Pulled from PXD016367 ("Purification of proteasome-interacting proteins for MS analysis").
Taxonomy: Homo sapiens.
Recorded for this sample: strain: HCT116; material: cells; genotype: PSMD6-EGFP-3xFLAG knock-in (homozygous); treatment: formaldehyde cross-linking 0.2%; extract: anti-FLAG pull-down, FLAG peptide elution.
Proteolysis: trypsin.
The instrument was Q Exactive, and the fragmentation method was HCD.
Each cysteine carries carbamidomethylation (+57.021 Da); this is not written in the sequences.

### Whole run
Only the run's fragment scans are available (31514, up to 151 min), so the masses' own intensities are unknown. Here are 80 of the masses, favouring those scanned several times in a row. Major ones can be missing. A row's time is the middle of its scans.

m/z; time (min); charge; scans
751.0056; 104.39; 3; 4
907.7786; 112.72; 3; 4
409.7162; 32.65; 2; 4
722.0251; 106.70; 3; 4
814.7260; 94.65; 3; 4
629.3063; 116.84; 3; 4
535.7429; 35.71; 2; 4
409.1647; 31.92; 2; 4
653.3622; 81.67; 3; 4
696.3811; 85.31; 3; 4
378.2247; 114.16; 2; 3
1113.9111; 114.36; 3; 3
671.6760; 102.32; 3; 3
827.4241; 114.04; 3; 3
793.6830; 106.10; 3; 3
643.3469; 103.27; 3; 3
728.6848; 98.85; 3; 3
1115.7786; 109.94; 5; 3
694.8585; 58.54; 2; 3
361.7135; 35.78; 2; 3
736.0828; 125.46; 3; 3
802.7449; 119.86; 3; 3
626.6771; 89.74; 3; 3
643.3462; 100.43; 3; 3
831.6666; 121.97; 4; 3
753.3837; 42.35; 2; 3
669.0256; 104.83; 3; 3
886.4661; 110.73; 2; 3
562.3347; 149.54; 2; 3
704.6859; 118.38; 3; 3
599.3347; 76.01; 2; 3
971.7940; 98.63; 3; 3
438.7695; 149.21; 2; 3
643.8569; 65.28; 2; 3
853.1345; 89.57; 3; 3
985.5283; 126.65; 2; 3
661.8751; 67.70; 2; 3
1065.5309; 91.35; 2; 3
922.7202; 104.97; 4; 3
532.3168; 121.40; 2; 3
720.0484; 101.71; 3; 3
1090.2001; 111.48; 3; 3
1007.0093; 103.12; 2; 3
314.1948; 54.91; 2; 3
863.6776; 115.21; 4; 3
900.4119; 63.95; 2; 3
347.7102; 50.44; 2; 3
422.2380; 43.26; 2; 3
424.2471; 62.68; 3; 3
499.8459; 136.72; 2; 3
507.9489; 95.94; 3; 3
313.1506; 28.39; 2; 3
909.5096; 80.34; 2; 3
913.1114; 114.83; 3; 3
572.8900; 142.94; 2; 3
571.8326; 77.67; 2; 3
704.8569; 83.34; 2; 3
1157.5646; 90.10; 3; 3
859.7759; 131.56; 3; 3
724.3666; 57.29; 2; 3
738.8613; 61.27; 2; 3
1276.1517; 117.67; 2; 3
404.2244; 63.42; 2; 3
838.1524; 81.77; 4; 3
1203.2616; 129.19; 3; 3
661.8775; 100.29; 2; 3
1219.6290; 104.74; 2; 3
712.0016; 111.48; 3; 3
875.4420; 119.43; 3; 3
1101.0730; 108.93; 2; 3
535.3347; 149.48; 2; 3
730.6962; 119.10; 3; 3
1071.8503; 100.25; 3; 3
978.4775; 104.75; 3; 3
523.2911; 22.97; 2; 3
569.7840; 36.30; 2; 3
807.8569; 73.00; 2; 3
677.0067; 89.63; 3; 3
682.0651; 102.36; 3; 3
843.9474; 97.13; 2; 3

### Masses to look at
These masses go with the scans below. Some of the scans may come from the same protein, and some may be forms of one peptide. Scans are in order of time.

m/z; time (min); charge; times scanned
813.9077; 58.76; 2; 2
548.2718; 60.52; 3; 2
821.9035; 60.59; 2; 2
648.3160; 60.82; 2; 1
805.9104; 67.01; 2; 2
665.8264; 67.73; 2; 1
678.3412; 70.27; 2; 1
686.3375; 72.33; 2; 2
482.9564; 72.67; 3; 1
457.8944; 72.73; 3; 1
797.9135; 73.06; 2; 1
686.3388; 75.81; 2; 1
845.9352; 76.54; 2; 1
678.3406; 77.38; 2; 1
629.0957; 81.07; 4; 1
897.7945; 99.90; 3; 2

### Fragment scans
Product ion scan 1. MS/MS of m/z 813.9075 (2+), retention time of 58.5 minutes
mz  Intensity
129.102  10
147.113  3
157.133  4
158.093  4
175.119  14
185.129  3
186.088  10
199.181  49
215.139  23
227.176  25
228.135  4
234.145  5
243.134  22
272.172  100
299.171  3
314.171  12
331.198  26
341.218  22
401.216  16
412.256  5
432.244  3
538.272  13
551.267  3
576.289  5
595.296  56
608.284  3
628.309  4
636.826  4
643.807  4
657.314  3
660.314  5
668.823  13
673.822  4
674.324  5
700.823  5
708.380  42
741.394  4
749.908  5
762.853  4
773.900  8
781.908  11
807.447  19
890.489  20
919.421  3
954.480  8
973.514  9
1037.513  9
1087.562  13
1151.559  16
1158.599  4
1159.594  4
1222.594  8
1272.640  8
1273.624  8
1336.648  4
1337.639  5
Peak identities: 158.09 (y_1-NH3) | 175.12 (y_1) | 186.09 (int(NA)) | 199.18 (a_2) | 227.18 (b_2) | 228.14 (int(IN)) | 272.17 (y_2) | 299.17 (int(INA)) | 341.22 (b_3) | 401.22 (y_3) | 412.26 (b_4) | 538.27 (y_4) | 551.27 (y_9++) | 576.29 (y_10-CH4SO++) | 595.30 (y_5) | 608.28 (y_10++) | 643.81 (y_11++) | 668.82 (y_12-CH4SO++) | 700.82 (y_12++) | 708.38 (y_6) | 781.91 (precursor-CH4SO++) | 807.45 (y_7) | 890.49 (y_8-CH4SO) | 954.48 (y_8) | 1037.51 (y_9-CH4SO) | 1151.56 (y_10-CH4SO) | 1222.59 (y_11-CH4SO) | 1336.65 (y_12-CH4SO) | 1337.64 (b_12-H2O)
Putative IDs:
1. LINANM[Oxidation]M[Oxidation]VLGHEPR [0.99]

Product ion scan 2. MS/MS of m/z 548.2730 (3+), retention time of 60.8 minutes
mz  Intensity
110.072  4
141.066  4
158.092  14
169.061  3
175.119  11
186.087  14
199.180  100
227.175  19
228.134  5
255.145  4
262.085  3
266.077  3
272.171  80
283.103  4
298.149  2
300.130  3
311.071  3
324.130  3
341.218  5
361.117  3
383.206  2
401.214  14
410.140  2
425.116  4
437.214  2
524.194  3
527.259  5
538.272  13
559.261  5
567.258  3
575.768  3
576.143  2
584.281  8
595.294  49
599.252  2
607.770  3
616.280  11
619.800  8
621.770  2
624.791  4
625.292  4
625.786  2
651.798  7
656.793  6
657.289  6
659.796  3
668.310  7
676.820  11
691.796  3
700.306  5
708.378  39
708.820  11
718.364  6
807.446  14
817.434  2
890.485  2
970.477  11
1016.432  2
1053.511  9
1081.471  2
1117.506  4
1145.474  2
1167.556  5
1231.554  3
Compared with scan 1, this peptide measures about 16.00 Da heavier. Shared peaks include that scan's b_3, y_1, y_2, y_3, y_4, y_5, y_6 and y_7. Moved by the same mass, divided by the ion's charge: scan 1's y_8 to 970.48, y_9++ to 559.26, y_10++ to 616.28, y_11++ to 651.80, y_12++ to 708.82.
Peak identities: 110.07 (immonium H) | 158.09 (y_1-NH3) | 175.12 (y_1) | 186.09 (int(NA)) | 199.18 (a_2) | 227.18 (b_2) | 228.13 (int(IN)) | 255.15 (y_2-NH3) | 262.09 (int(NM[Oxidation])) | 272.17 (y_2) | 298.15 (y_5++) | 300.13 (int(NAN)) | 311.07 (int(M[Oxidation]M[Dioxidation])) | 324.13 (int(GHE)) | 341.22 (b_3) | 383.21 (y_3-H2O) | 401.21 (y_3) | 410.14 (int(M[Oxidation]M[Dioxidation]V)) | 425.12 (int(NM[Oxidation]M[Dioxidation])) | 437.21 (int(LGHE)) | 527.26 (y_9-CH4SO++) | 538.27 (y_4) | 559.26 (y_9++) | 584.28 (y_10-CH4SO++) | 595.29 (y_5) | 607.77 (y_10-NH3++) | 616.28 (y_10++) | 619.80 (y_11-CH4SO++) | 651.80 (y_11++) | 676.82 (y_12-CH4SO++) | 700.31 (y_12-NH3++) | 708.38 (y_6) | 708.82 (y_12++) | 807.45 (y_7) | 970.48 (y_8) | 1053.51 (y_9-CH4SO) | 1117.51 (y_9) | 1167.56 (y_10-CH4SO) | 1231.55 (y_10)
Putative IDs:
1. LINANM[Oxidation]M[Dioxidation]VLGHEPR [0.90]

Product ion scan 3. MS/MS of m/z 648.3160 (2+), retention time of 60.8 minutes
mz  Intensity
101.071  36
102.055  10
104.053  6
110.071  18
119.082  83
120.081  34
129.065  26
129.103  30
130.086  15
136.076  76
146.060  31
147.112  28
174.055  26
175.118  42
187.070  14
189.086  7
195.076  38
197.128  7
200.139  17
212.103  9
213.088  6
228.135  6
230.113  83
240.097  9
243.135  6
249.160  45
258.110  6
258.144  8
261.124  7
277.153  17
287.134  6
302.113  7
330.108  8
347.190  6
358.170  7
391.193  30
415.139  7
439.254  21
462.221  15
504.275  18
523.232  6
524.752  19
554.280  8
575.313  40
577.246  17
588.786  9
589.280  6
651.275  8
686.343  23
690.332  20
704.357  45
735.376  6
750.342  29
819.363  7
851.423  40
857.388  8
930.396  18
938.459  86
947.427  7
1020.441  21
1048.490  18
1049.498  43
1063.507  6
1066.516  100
Peak identities: 101.07 (immonium Q) | 102.06 (immonium E) | 120.08 (immonium F) | 175.12 (y_1) | 212.10 (b_2-H2O) | 213.09 (b_2-NH3) | 230.11 (b_2) | 287.13 (y_2-NH3) | 358.17 (b_3) | 391.19 (y_3) | 504.28 (y_4) | 524.75 (y_9-H2O++) | 575.31 (y_5) | 588.79 (y_10-H2O++) | 589.28 (y_10-NH3++) | 686.34 (y_6-H2O) | 704.36 (y_6) | 851.42 (y_7) | 938.46 (y_8) | 1049.50 (y_9-NH3) | 1066.52 (y_9)
Putative IDs:
1. TQQSFEALSER [0.99]

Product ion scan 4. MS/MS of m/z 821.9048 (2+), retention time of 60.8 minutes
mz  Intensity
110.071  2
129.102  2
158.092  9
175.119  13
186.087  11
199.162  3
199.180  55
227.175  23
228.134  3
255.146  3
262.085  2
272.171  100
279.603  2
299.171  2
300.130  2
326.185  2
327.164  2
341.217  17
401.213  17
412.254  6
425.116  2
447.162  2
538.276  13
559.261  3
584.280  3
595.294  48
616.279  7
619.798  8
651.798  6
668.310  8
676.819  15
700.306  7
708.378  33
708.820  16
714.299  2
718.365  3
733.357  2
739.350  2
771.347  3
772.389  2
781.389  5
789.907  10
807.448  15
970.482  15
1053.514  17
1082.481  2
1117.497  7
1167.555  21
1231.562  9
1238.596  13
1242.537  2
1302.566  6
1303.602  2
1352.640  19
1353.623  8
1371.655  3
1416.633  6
Same neutral mass as scan 2, in a different charge state and at about the same time. Recurring here: that scan's y_7, y_8, y_9, y_9++, y_10, y_10++, y_11++ and y_12++.
Peak identities: 110.07 (immonium H) | 158.09 (y_1-NH3) | 175.12 (y_1) | 186.09 (int(NA)) | 199.18 (a_2) | 227.18 (b_2) | 228.13 (int(IN)) | 255.15 (y_2-NH3) | 262.09 (int(NM[Oxidation])) | 272.17 (y_2) | 299.17 (int(INA)) | 300.13 (int(NAN)) | 341.22 (b_3) | 401.21 (y_3) | 412.25 (b_4) | 425.12 (int(NM[Oxidation]M[Dioxidation])) | 447.16 (int(NANM[Oxidation])) | 538.28 (y_4) | 559.26 (y_9++) | 584.28 (y_10-CH4SO++) | 595.29 (y_5) | 616.28 (y_10++) | 619.80 (y_11-CH4SO++) | 651.80 (y_11++) | 676.82 (y_12-CH4SO++) | 700.31 (y_12-NH3++) | 708.38 (y_6) | 708.82 (y_12++) | 789.91 (precursor-CH4SO++) | 807.45 (y_7) | 970.48 (y_8) | 1053.51 (y_9-CH4SO) | 1117.50 (y_9) | 1167.56 (y_10-CH4SO) | 1231.56 (y_10) | 1238.60 (y_11-CH4SO) | 1352.64 (y_12-CH4SO) | 1353.62 (b_12-H2O) | 1371.66 (b_12) | 1416.63 (y_12)
Putative IDs:
1. LINANM[Oxidation]M[Dioxidation]VLGHEPR [0.90]

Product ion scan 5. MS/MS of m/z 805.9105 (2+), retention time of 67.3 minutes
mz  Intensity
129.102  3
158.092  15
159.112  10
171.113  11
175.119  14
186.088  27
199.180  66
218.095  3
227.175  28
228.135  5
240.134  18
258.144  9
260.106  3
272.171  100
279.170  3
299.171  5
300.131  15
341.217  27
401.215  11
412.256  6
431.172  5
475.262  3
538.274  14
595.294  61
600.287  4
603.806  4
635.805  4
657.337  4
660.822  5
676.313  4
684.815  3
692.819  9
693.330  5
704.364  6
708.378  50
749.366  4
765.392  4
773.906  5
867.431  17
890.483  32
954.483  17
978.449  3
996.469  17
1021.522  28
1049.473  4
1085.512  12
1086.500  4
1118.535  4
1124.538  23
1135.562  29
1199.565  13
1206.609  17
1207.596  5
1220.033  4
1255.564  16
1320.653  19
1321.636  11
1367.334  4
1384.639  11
Compared with scan 1, this peptide measures about 15.99 Da lighter. Shared peaks include scan 1's b_4, y_1, y_2, y_3, y_4, y_5, y_6 and y_8. Moved by the same mass, divided by the ion's charge: that scan's y_10++ to 600.29, y_11++ to 635.81, y_12++ to 692.82.
Peak identities: 158.09 (y_1-NH3) | 171.11 (int(LG)) | 175.12 (y_1) | 186.09 (int(NA)) | 199.18 (a_2) | 227.18 (b_2) | 228.14 (int(IN)) | 272.17 (y_2) | 299.17 (int(INA)) | 300.13 (int(NAN)) | 341.22 (b_3) | 401.22 (y_3) | 412.26 (b_4) | 431.17 (int(NANM)) | 538.27 (y_4) | 595.29 (y_5) | 600.29 (y_10++) | 603.81 (y_11-CH4SO++) | 635.81 (y_11++) | 657.34 (b_6) | 692.82 (y_12++) | 708.38 (y_6) | 749.37 (y_13++) | 773.91 (precursor-CH4SO++) | 890.48 (y_8-CH4SO) | 954.48 (y_8) | 1021.52 (y_9-CH4SO) | 1085.51 (y_9) | 1135.56 (y_10-CH4SO) | 1199.57 (y_10) | 1206.61 (y_11-CH4SO) | 1320.65 (y_12-CH4SO) | 1321.64 (b_12-H2O) | 1384.64 (y_12)
Putative IDs:
1. LINANMM[Oxidation]VLGHEPR [0.99]

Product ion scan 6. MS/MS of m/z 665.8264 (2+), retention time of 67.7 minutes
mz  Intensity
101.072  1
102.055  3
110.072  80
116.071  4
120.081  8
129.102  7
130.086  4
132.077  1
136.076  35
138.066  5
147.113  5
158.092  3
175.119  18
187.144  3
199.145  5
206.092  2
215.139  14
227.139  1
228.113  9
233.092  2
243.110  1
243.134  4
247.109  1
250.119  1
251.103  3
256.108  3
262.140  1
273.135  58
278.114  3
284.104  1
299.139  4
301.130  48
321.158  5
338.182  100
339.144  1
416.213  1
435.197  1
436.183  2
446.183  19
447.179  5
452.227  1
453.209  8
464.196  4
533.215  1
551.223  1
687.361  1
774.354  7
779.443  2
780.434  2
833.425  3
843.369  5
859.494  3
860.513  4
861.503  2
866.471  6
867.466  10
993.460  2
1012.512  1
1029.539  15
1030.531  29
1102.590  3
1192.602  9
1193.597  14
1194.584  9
Peak identities: 110.07 (immonium H) | 136.08 (immonium Y) | 158.09 (y_1-NH3) | 175.12 (y_1) | 187.14 (int(IT-CO)) | 215.14 (int(IT)) | 233.09 (int(YS-H2O)) | 251.10 (int(YS)) | 273.14 (a_2) | 301.13 (b_2) | 321.16 (y_2-NH3) | 338.18 (y_2) | 435.20 (y_3-H2O) | 436.18 (y_3-NH3) | 446.18 (b_3-H2O) | 453.21 (y_3) | 464.20 (b_3) | 533.22 (b_4-H2O) | 551.22 (b_4) | 780.43 (y_6) | 867.47 (y_7) | 993.46 (b_8) | 1012.51 (y_8-H2O) | 1030.53 (y_8) | 1193.60 (y_9)
Putative IDs:
1. HYYSITIN[Deamidated]YR [0.99]

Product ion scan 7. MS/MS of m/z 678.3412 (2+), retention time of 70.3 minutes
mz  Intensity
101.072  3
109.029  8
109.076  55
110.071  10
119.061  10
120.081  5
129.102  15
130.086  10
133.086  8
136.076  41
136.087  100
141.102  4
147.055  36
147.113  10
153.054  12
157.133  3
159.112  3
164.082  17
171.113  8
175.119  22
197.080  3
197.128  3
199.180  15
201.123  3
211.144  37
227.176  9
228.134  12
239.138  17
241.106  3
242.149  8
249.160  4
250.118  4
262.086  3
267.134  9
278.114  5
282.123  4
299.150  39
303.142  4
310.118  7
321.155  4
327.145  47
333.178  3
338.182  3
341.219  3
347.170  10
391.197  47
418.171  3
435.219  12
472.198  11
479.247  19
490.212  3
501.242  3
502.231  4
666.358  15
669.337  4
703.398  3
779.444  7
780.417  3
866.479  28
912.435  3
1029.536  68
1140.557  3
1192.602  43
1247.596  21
Peak identities: 110.07 (immonium H) | 136.08 (immonium Y) | 136.09 (a_1) | 164.08 (b_1) | 175.12 (y_1) | 201.12 (int(SI)) | 228.13 (int(IN)) | 250.12 (int(NY-CO)) | 278.11 (int(NY)) | 299.15 (a_2) | 321.16 (y_2-NH3) | 327.15 (b_2) | 338.18 (y_2) | 391.20 (int(INY)) | 472.20 (b_3-H2O) | 490.21 (b_3) | 501.24 (b_8-NH3++) | 666.36 (y_5) | 669.34 (precursor-H2O++) | 779.44 (y_6) | 866.48 (y_7) | 1029.54 (y_8) | 1192.60 (y_9)
Putative IDs:
1. [Delta:H(2)C(2)]-HYYSITINYR [0.65]

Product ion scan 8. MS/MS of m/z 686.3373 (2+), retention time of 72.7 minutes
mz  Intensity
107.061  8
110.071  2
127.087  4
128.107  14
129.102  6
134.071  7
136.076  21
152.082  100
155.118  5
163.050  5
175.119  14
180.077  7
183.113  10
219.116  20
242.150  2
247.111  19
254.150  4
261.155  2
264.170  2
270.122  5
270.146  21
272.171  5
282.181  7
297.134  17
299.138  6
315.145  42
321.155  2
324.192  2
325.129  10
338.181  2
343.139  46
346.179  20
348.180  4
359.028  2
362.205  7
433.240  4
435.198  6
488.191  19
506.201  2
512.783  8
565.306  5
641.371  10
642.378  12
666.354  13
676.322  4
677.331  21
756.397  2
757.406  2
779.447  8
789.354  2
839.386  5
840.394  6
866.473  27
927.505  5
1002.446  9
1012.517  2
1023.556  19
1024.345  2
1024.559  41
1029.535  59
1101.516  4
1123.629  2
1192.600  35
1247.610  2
Peak identities: 110.07 (immonium H) | 136.08 (immonium Y) | 152.08 (a_1) | 175.12 (y_1) | 180.08 (b_1) | 315.15 (a_2) | 321.16 (y_2-NH3) | 325.13 (b_2-H2O) | 338.18 (y_2) | 343.14 (b_2) | 435.20 (y_3-NH3) | 488.19 (b_3-H2O) | 506.20 (b_3) | 565.31 (y_4) | 666.35 (y_5) | 677.33 (precursor-H2O++) | 779.45 (y_6) | 789.35 (b_6-H2O) | 866.47 (y_7) | 1012.52 (y_8-NH3) | 1029.54 (y_8) | 1192.60 (y_9)
Putative IDs:
1. [Acetyl]-HYYSITINYR [0.80]

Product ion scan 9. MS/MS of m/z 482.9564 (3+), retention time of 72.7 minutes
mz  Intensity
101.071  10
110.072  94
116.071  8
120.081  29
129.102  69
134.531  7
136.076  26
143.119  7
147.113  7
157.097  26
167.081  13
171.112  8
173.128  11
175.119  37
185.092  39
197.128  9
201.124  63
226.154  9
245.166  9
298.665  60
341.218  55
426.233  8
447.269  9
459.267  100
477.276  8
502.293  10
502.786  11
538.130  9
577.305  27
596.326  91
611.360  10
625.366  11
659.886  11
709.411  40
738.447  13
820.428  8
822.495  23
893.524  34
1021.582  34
Peak identities: 101.07 (immonium Q) | 110.07 (immonium H) | 143.12 (int(GL-CO)) | 157.10 (b_3++) | 167.08 (int(PS-H2O)) | 171.11 (int(GL)) | 173.13 (int(SI-CO)) | 175.12 (y_1) | 185.09 (int(PS)) | 201.12 (int(SI)) | 226.15 (b_2) | 298.67 (y_5++) | 426.23 (int(PSIQ)) | 447.27 (y_8++) | 459.27 (y_4) | 477.28 (precursor-NH3+++) | 502.79 (y_9-NH3++) | 596.33 (y_5) | 611.36 (y_11++) | 625.37 (b_6) | 659.89 (y_12++) | 709.41 (y_6) | 738.45 (b_7) | 822.50 (y_7) | 893.52 (y_8) | 1021.58 (y_9)
Putative IDs:
1. KPSIQALIHGLNR [0.99]

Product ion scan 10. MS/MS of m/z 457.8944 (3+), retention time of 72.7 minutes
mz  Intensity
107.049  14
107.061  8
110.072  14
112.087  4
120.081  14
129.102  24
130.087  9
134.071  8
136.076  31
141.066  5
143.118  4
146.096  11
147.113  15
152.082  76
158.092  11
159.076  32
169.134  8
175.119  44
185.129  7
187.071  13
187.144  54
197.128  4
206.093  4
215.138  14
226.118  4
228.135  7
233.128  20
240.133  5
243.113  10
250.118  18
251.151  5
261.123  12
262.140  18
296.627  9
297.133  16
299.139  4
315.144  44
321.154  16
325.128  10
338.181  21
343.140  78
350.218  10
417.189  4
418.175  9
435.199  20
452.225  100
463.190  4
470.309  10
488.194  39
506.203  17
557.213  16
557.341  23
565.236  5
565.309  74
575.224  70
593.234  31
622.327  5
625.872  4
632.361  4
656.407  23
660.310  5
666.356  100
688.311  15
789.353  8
Peak identities: 110.07 (immonium H) | 112.09 (immonium R-NH3) | 136.08 (immonium Y) | 152.08 (a_1) | 158.09 (y_1-NH3) | 175.12 (y_1) | 187.14 (int(IT-CO)) | 197.13 (int(IT-H2O)) | 215.14 (int(IT)) | 228.14 (int(IN)) | 315.14 (a_2) | 321.15 (y_2-NH3) | 325.13 (b_2-H2O) | 338.18 (y_2) | 343.14 (b_2) | 435.20 (y_3-NH3) | 452.23 (y_3) | 488.19 (b_3-H2O) | 506.20 (b_3) | 565.24 (a_4) | 565.31 (y_4) | 575.22 (b_4-H2O) | 593.23 (b_4) | 666.36 (y_5) | 688.31 (b_5-H2O) | 789.35 (b_6-H2O)
Putative IDs:
1. [Acetyl]-HYYSITINYR [0.85]

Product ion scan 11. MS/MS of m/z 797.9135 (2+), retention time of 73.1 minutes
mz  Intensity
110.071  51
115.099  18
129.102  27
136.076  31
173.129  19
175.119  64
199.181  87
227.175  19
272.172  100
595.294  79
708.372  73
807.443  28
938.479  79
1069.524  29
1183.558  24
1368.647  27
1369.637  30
Compared with scan 5, the neutral mass is about 15.99 Da lighter. The peaks in common include that scan's b_2, y_1, y_2, y_5 and y_6. Shifted by that mass: scan 5's y_8 to 938.48, y_9 to 1069.52, y_10 to 1183.56, y_12 to 1368.65.
Peak identities: 110.07 (immonium H) | 175.12 (y_1) | 199.18 (a_2) | 227.18 (b_2) | 272.17 (y_2) | 595.29 (y_5) | 708.37 (y_6) | 807.44 (y_7) | 938.48 (y_8) | 1069.52 (y_9) | 1183.56 (y_10) | 1368.65 (y_12)
Putative IDs:
1. LINANMMVLGHEPR [0.99]

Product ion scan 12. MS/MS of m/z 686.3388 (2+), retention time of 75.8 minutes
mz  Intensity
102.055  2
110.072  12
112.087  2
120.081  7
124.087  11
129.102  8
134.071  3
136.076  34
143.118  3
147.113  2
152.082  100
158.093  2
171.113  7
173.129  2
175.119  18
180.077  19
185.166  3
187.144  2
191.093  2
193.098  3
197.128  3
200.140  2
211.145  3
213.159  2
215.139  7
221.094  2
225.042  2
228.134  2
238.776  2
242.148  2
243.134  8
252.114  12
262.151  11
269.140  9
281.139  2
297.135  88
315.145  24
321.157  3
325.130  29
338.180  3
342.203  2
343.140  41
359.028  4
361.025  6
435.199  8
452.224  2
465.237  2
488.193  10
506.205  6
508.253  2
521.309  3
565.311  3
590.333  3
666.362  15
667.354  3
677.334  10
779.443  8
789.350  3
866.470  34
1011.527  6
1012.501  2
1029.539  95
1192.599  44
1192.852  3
The same neutral mass as scan 10, in a different charge state, but 3 min later. Recurring here: scan 10's b_2, b_3, y_1, y_2, y_3, y_4 and y_5.
Peak identities: 110.07 (immonium H) | 112.09 (immonium R-NH3) | 136.08 (immonium Y) | 152.08 (a_1) | 158.09 (y_1-NH3) | 175.12 (y_1) | 180.08 (b_1) | 187.14 (int(IT-CO)) | 197.13 (int(IT-H2O)) | 200.14 (int(IN-CO)) | 215.14 (int(IT)) | 228.13 (int(IN)) | 315.15 (a_2) | 321.16 (y_2-NH3) | 325.13 (b_2-H2O) | 338.18 (y_2) | 343.14 (b_2) | 435.20 (y_3-NH3) | 452.22 (y_3) | 465.24 (int(YSIT)) | 488.19 (b_3-H2O) | 506.21 (b_3) | 565.31 (y_4) | 666.36 (y_5) | 677.33 (precursor-H2O++) | 779.44 (y_6) | 789.35 (b_6-H2O) | 866.47 (y_7) | 1011.53 (y_8-H2O) | 1012.50 (y_8-NH3) | 1029.54 (y_8) | 1192.60 (y_9)
Putative IDs:
1. [Acetyl]-HYYSITINYR [0.85]

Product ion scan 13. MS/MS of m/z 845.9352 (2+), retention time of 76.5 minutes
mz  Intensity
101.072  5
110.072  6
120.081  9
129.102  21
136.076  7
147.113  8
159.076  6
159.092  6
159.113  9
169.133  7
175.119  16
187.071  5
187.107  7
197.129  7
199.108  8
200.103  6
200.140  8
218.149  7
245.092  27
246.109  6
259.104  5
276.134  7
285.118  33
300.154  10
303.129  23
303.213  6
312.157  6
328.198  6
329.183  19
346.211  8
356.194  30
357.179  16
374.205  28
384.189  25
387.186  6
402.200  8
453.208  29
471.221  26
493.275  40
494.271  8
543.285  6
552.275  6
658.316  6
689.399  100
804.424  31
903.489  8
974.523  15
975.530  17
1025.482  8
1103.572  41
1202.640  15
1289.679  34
Peak identities: 101.07 (immonium Q) | 120.08 (immonium F) | 129.10 (y_1-H2O) | 147.11 (y_1) | 159.08 (int(GT)) | 159.11 (int(VS-CO)) | 169.13 (int(PV-CO)) | 187.11 (int(VS)) | 197.13 (int(PV)) | 200.10 (int(QA)) | 200.14 (y_2-H2O) | 218.15 (y_2) | 246.11 (b_3) | 276.13 (int(FQ)) | 285.12 (b_4-H2O) | 300.15 (int(VEA)) | 303.13 (b_4) | 312.16 (int(VDP)) | 328.20 (y_3-H2O) | 329.18 (y_3-NH3) | 346.21 (y_3) | 374.21 (a_5) | 384.19 (b_5-H2O) | 387.19 (int(SVEA)) | 402.20 (b_5) | 471.22 (b_6-H2O) | 493.28 (y_4) | 543.29 (y_10-H2O++) | 689.40 (y_6) | 804.42 (y_7) | 903.49 (y_8) | 974.52 (y_9) | 975.53 (y_9 M+1) | 1103.57 (y_10) | 1202.64 (y_11) | 1289.68 (y_12)
Putative IDs:
1. SGTGVSVEAVDPVFQAK [0.99]

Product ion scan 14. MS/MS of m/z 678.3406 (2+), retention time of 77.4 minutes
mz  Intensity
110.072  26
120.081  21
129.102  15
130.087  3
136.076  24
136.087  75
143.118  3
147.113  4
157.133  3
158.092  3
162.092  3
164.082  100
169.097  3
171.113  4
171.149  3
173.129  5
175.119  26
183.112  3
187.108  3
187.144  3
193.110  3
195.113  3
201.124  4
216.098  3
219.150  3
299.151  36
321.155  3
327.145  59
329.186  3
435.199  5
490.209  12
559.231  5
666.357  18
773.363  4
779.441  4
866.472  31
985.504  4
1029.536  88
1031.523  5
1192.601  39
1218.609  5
Compared with scan 10, the neutral mass is about 15.99 Da lighter. The peaks in common include scan 10's y_1 and y_5. Shifted by that mass: scan 10's b_2 to 327.15, b_3 to 490.21.
Peak identities: 110.07 (immonium H) | 136.08 (immonium Y) | 136.09 (a_1) | 158.09 (y_1-NH3) | 164.08 (b_1) | 173.13 (int(SI-CO)) | 175.12 (y_1) | 183.11 (int(SI-H2O)) | 201.12 (int(SI)) | 299.15 (a_2) | 321.16 (y_2-NH3) | 327.15 (b_2) | 435.20 (y_3-NH3) | 490.21 (b_3) | 559.23 (b_4-H2O) | 666.36 (y_5) | 773.36 (b_6-H2O) | 779.44 (y_6) | 866.47 (y_7) | 1029.54 (y_8) | 1192.60 (y_9)
Putative IDs:
1. [Delta:H(2)C(2)]-HYYSITINYR [0.90]

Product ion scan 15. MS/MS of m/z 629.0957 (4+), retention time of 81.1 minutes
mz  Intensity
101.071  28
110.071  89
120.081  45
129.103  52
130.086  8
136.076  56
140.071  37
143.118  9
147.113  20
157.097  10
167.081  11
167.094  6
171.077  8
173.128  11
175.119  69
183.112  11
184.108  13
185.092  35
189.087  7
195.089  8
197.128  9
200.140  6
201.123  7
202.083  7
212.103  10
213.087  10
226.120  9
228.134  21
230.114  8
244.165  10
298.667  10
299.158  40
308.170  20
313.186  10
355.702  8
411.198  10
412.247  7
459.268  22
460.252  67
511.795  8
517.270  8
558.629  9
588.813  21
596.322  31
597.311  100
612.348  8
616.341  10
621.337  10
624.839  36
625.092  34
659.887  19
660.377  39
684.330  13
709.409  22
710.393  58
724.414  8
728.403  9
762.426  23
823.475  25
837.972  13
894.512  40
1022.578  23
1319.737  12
Peak identities: 101.07 (a_1) | 110.07 (immonium H) | 157.10 (int(PS-CO)) | 167.08 (int(PS-H2O)) | 167.09 (int(GH-CO)) | 171.08 (int(TS-H2O)) | 173.13 (int(SI-CO)) | 175.12 (y_1) | 183.11 (int(SI-H2O)) | 185.09 (int(PS)) | 189.09 (int(TS)) | 195.09 (int(GH)) | 200.14 (int(NL-CO)) | 201.12 (int(SI)) | 202.08 (int(SN)) | 212.10 (b_2-H2O) | 213.09 (b_2-NH3) | 228.13 (int(NL)) | 230.11 (b_2) | 299.16 (y_5++) | 308.17 (int(LGH)) | 313.19 (int(KPS)) | 355.70 (y_6++) | 411.20 (b_8-H2O++) | 412.25 (y_7++) | 460.25 (y_4) | 511.80 (y_9++) | 588.81 (b_11-H2O++) | 597.31 (y_5) | 624.84 (precursor-NH3++++) | 625.09 (precursor-NH3++++ M+1) | 660.38 (y_12++) | 684.33 (b_7-H2O) | 710.39 (y_6) | 724.41 (y_13++) | 728.40 (y_20+++) | 823.48 (y_7) | 837.97 (y_15++) | 894.51 (y_8) | 1022.58 (y_9) | 1319.74 (y_12)
Putative IDs:
1. QTTSNLGHLNKPSIQALIHGLN[Deamidated]R [0.95]

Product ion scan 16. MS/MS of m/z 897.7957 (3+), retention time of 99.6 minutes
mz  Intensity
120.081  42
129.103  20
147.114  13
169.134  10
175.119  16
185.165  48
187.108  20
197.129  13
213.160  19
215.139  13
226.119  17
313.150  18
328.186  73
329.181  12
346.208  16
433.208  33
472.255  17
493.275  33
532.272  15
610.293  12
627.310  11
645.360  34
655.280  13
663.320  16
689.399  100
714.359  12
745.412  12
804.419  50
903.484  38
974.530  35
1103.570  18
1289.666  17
Relative to scan 13, the neutral mass is about 1000.51 Da heavier. Shared peaks include that scan's y_3, y_4, y_6, y_7, y_8, y_9, y_10 and y_12.
Peak identities: 120.08 (immonium F) | 129.10 (y_1-H2O) | 147.11 (y_1) | 169.13 (int(PV-CO)) | 185.17 (a_2) | 187.11 (int(VS)) | 197.13 (int(PV)) | 213.16 (b_2) | 226.12 (int(PQ)) | 313.15 (int(PQS)) | 328.19 (b_3) | 329.18 (y_3-NH3) | 346.21 (y_3) | 433.21 (int(DVFA)) | 472.26 (int(PVFQ)) | 493.28 (y_4) | 645.36 (b_6) | 689.40 (y_6) | 804.42 (y_7) | 903.48 (y_8) | 974.53 (y_9) | 1103.57 (y_10) | 1289.67 (y_12)
Putative IDs:
1. VIDVFAMPQSGTGVSVEAVDPVFQAK [0.90]

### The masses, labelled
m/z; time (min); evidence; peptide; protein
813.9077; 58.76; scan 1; LINANM[Oxidation]M[Oxidation]VLGHEPR; PSMD14
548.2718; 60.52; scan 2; LINANM[Oxidation]M[Dioxidation]VLGHEPR; PSMD14
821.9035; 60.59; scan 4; LINANM[Oxidation]M[Dioxidation]VLGHEPR; PSMD14
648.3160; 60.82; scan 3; TQQSFEALSER; PSMD14
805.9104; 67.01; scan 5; LINANMM[Oxidation]VLGHEPR; PSMD14
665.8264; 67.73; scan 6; HYYSITIN[Deamidated]YR; PSMD14
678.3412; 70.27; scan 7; [Delta:H(2)C(2)]-HYYSITINYR (uncertain); PSMD14, if the peptide is right
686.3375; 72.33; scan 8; [Acetyl]-HYYSITINYR (uncertain); PSMD14, if the peptide is right
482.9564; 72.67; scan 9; KPSIQALIHGLNR; PSMD14
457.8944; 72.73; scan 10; [Acetyl]-HYYSITINYR; PSMD14
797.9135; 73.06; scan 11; LINANMMVLGHEPR; PSMD14
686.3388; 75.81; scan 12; [Acetyl]-HYYSITINYR; PSMD14
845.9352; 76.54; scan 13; SGTGVSVEAVDPVFQAK; PSMD14
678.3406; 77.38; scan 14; [Delta:H(2)C(2)]-HYYSITINYR; PSMD14
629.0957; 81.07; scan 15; QTTSNLGHLNKPSIQALIHGLN[Deamidated]R; PSMD14
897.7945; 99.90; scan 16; VIDVFAMPQSGTGVSVEAVDPVFQAK; PSMD14

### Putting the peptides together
- Scans 1, 2, 3, 4, 5, 6, 9, 10, 11, 12, 13, 14, 15 and 16: 7 peptides of 26S proteasome non-ATPase regulatory subunit 14 (PSMD14, O00487). These scans cover residues 69-94, 129-139 and 162-208 of its 310 residues. Scans 7 and 8 may belong here too.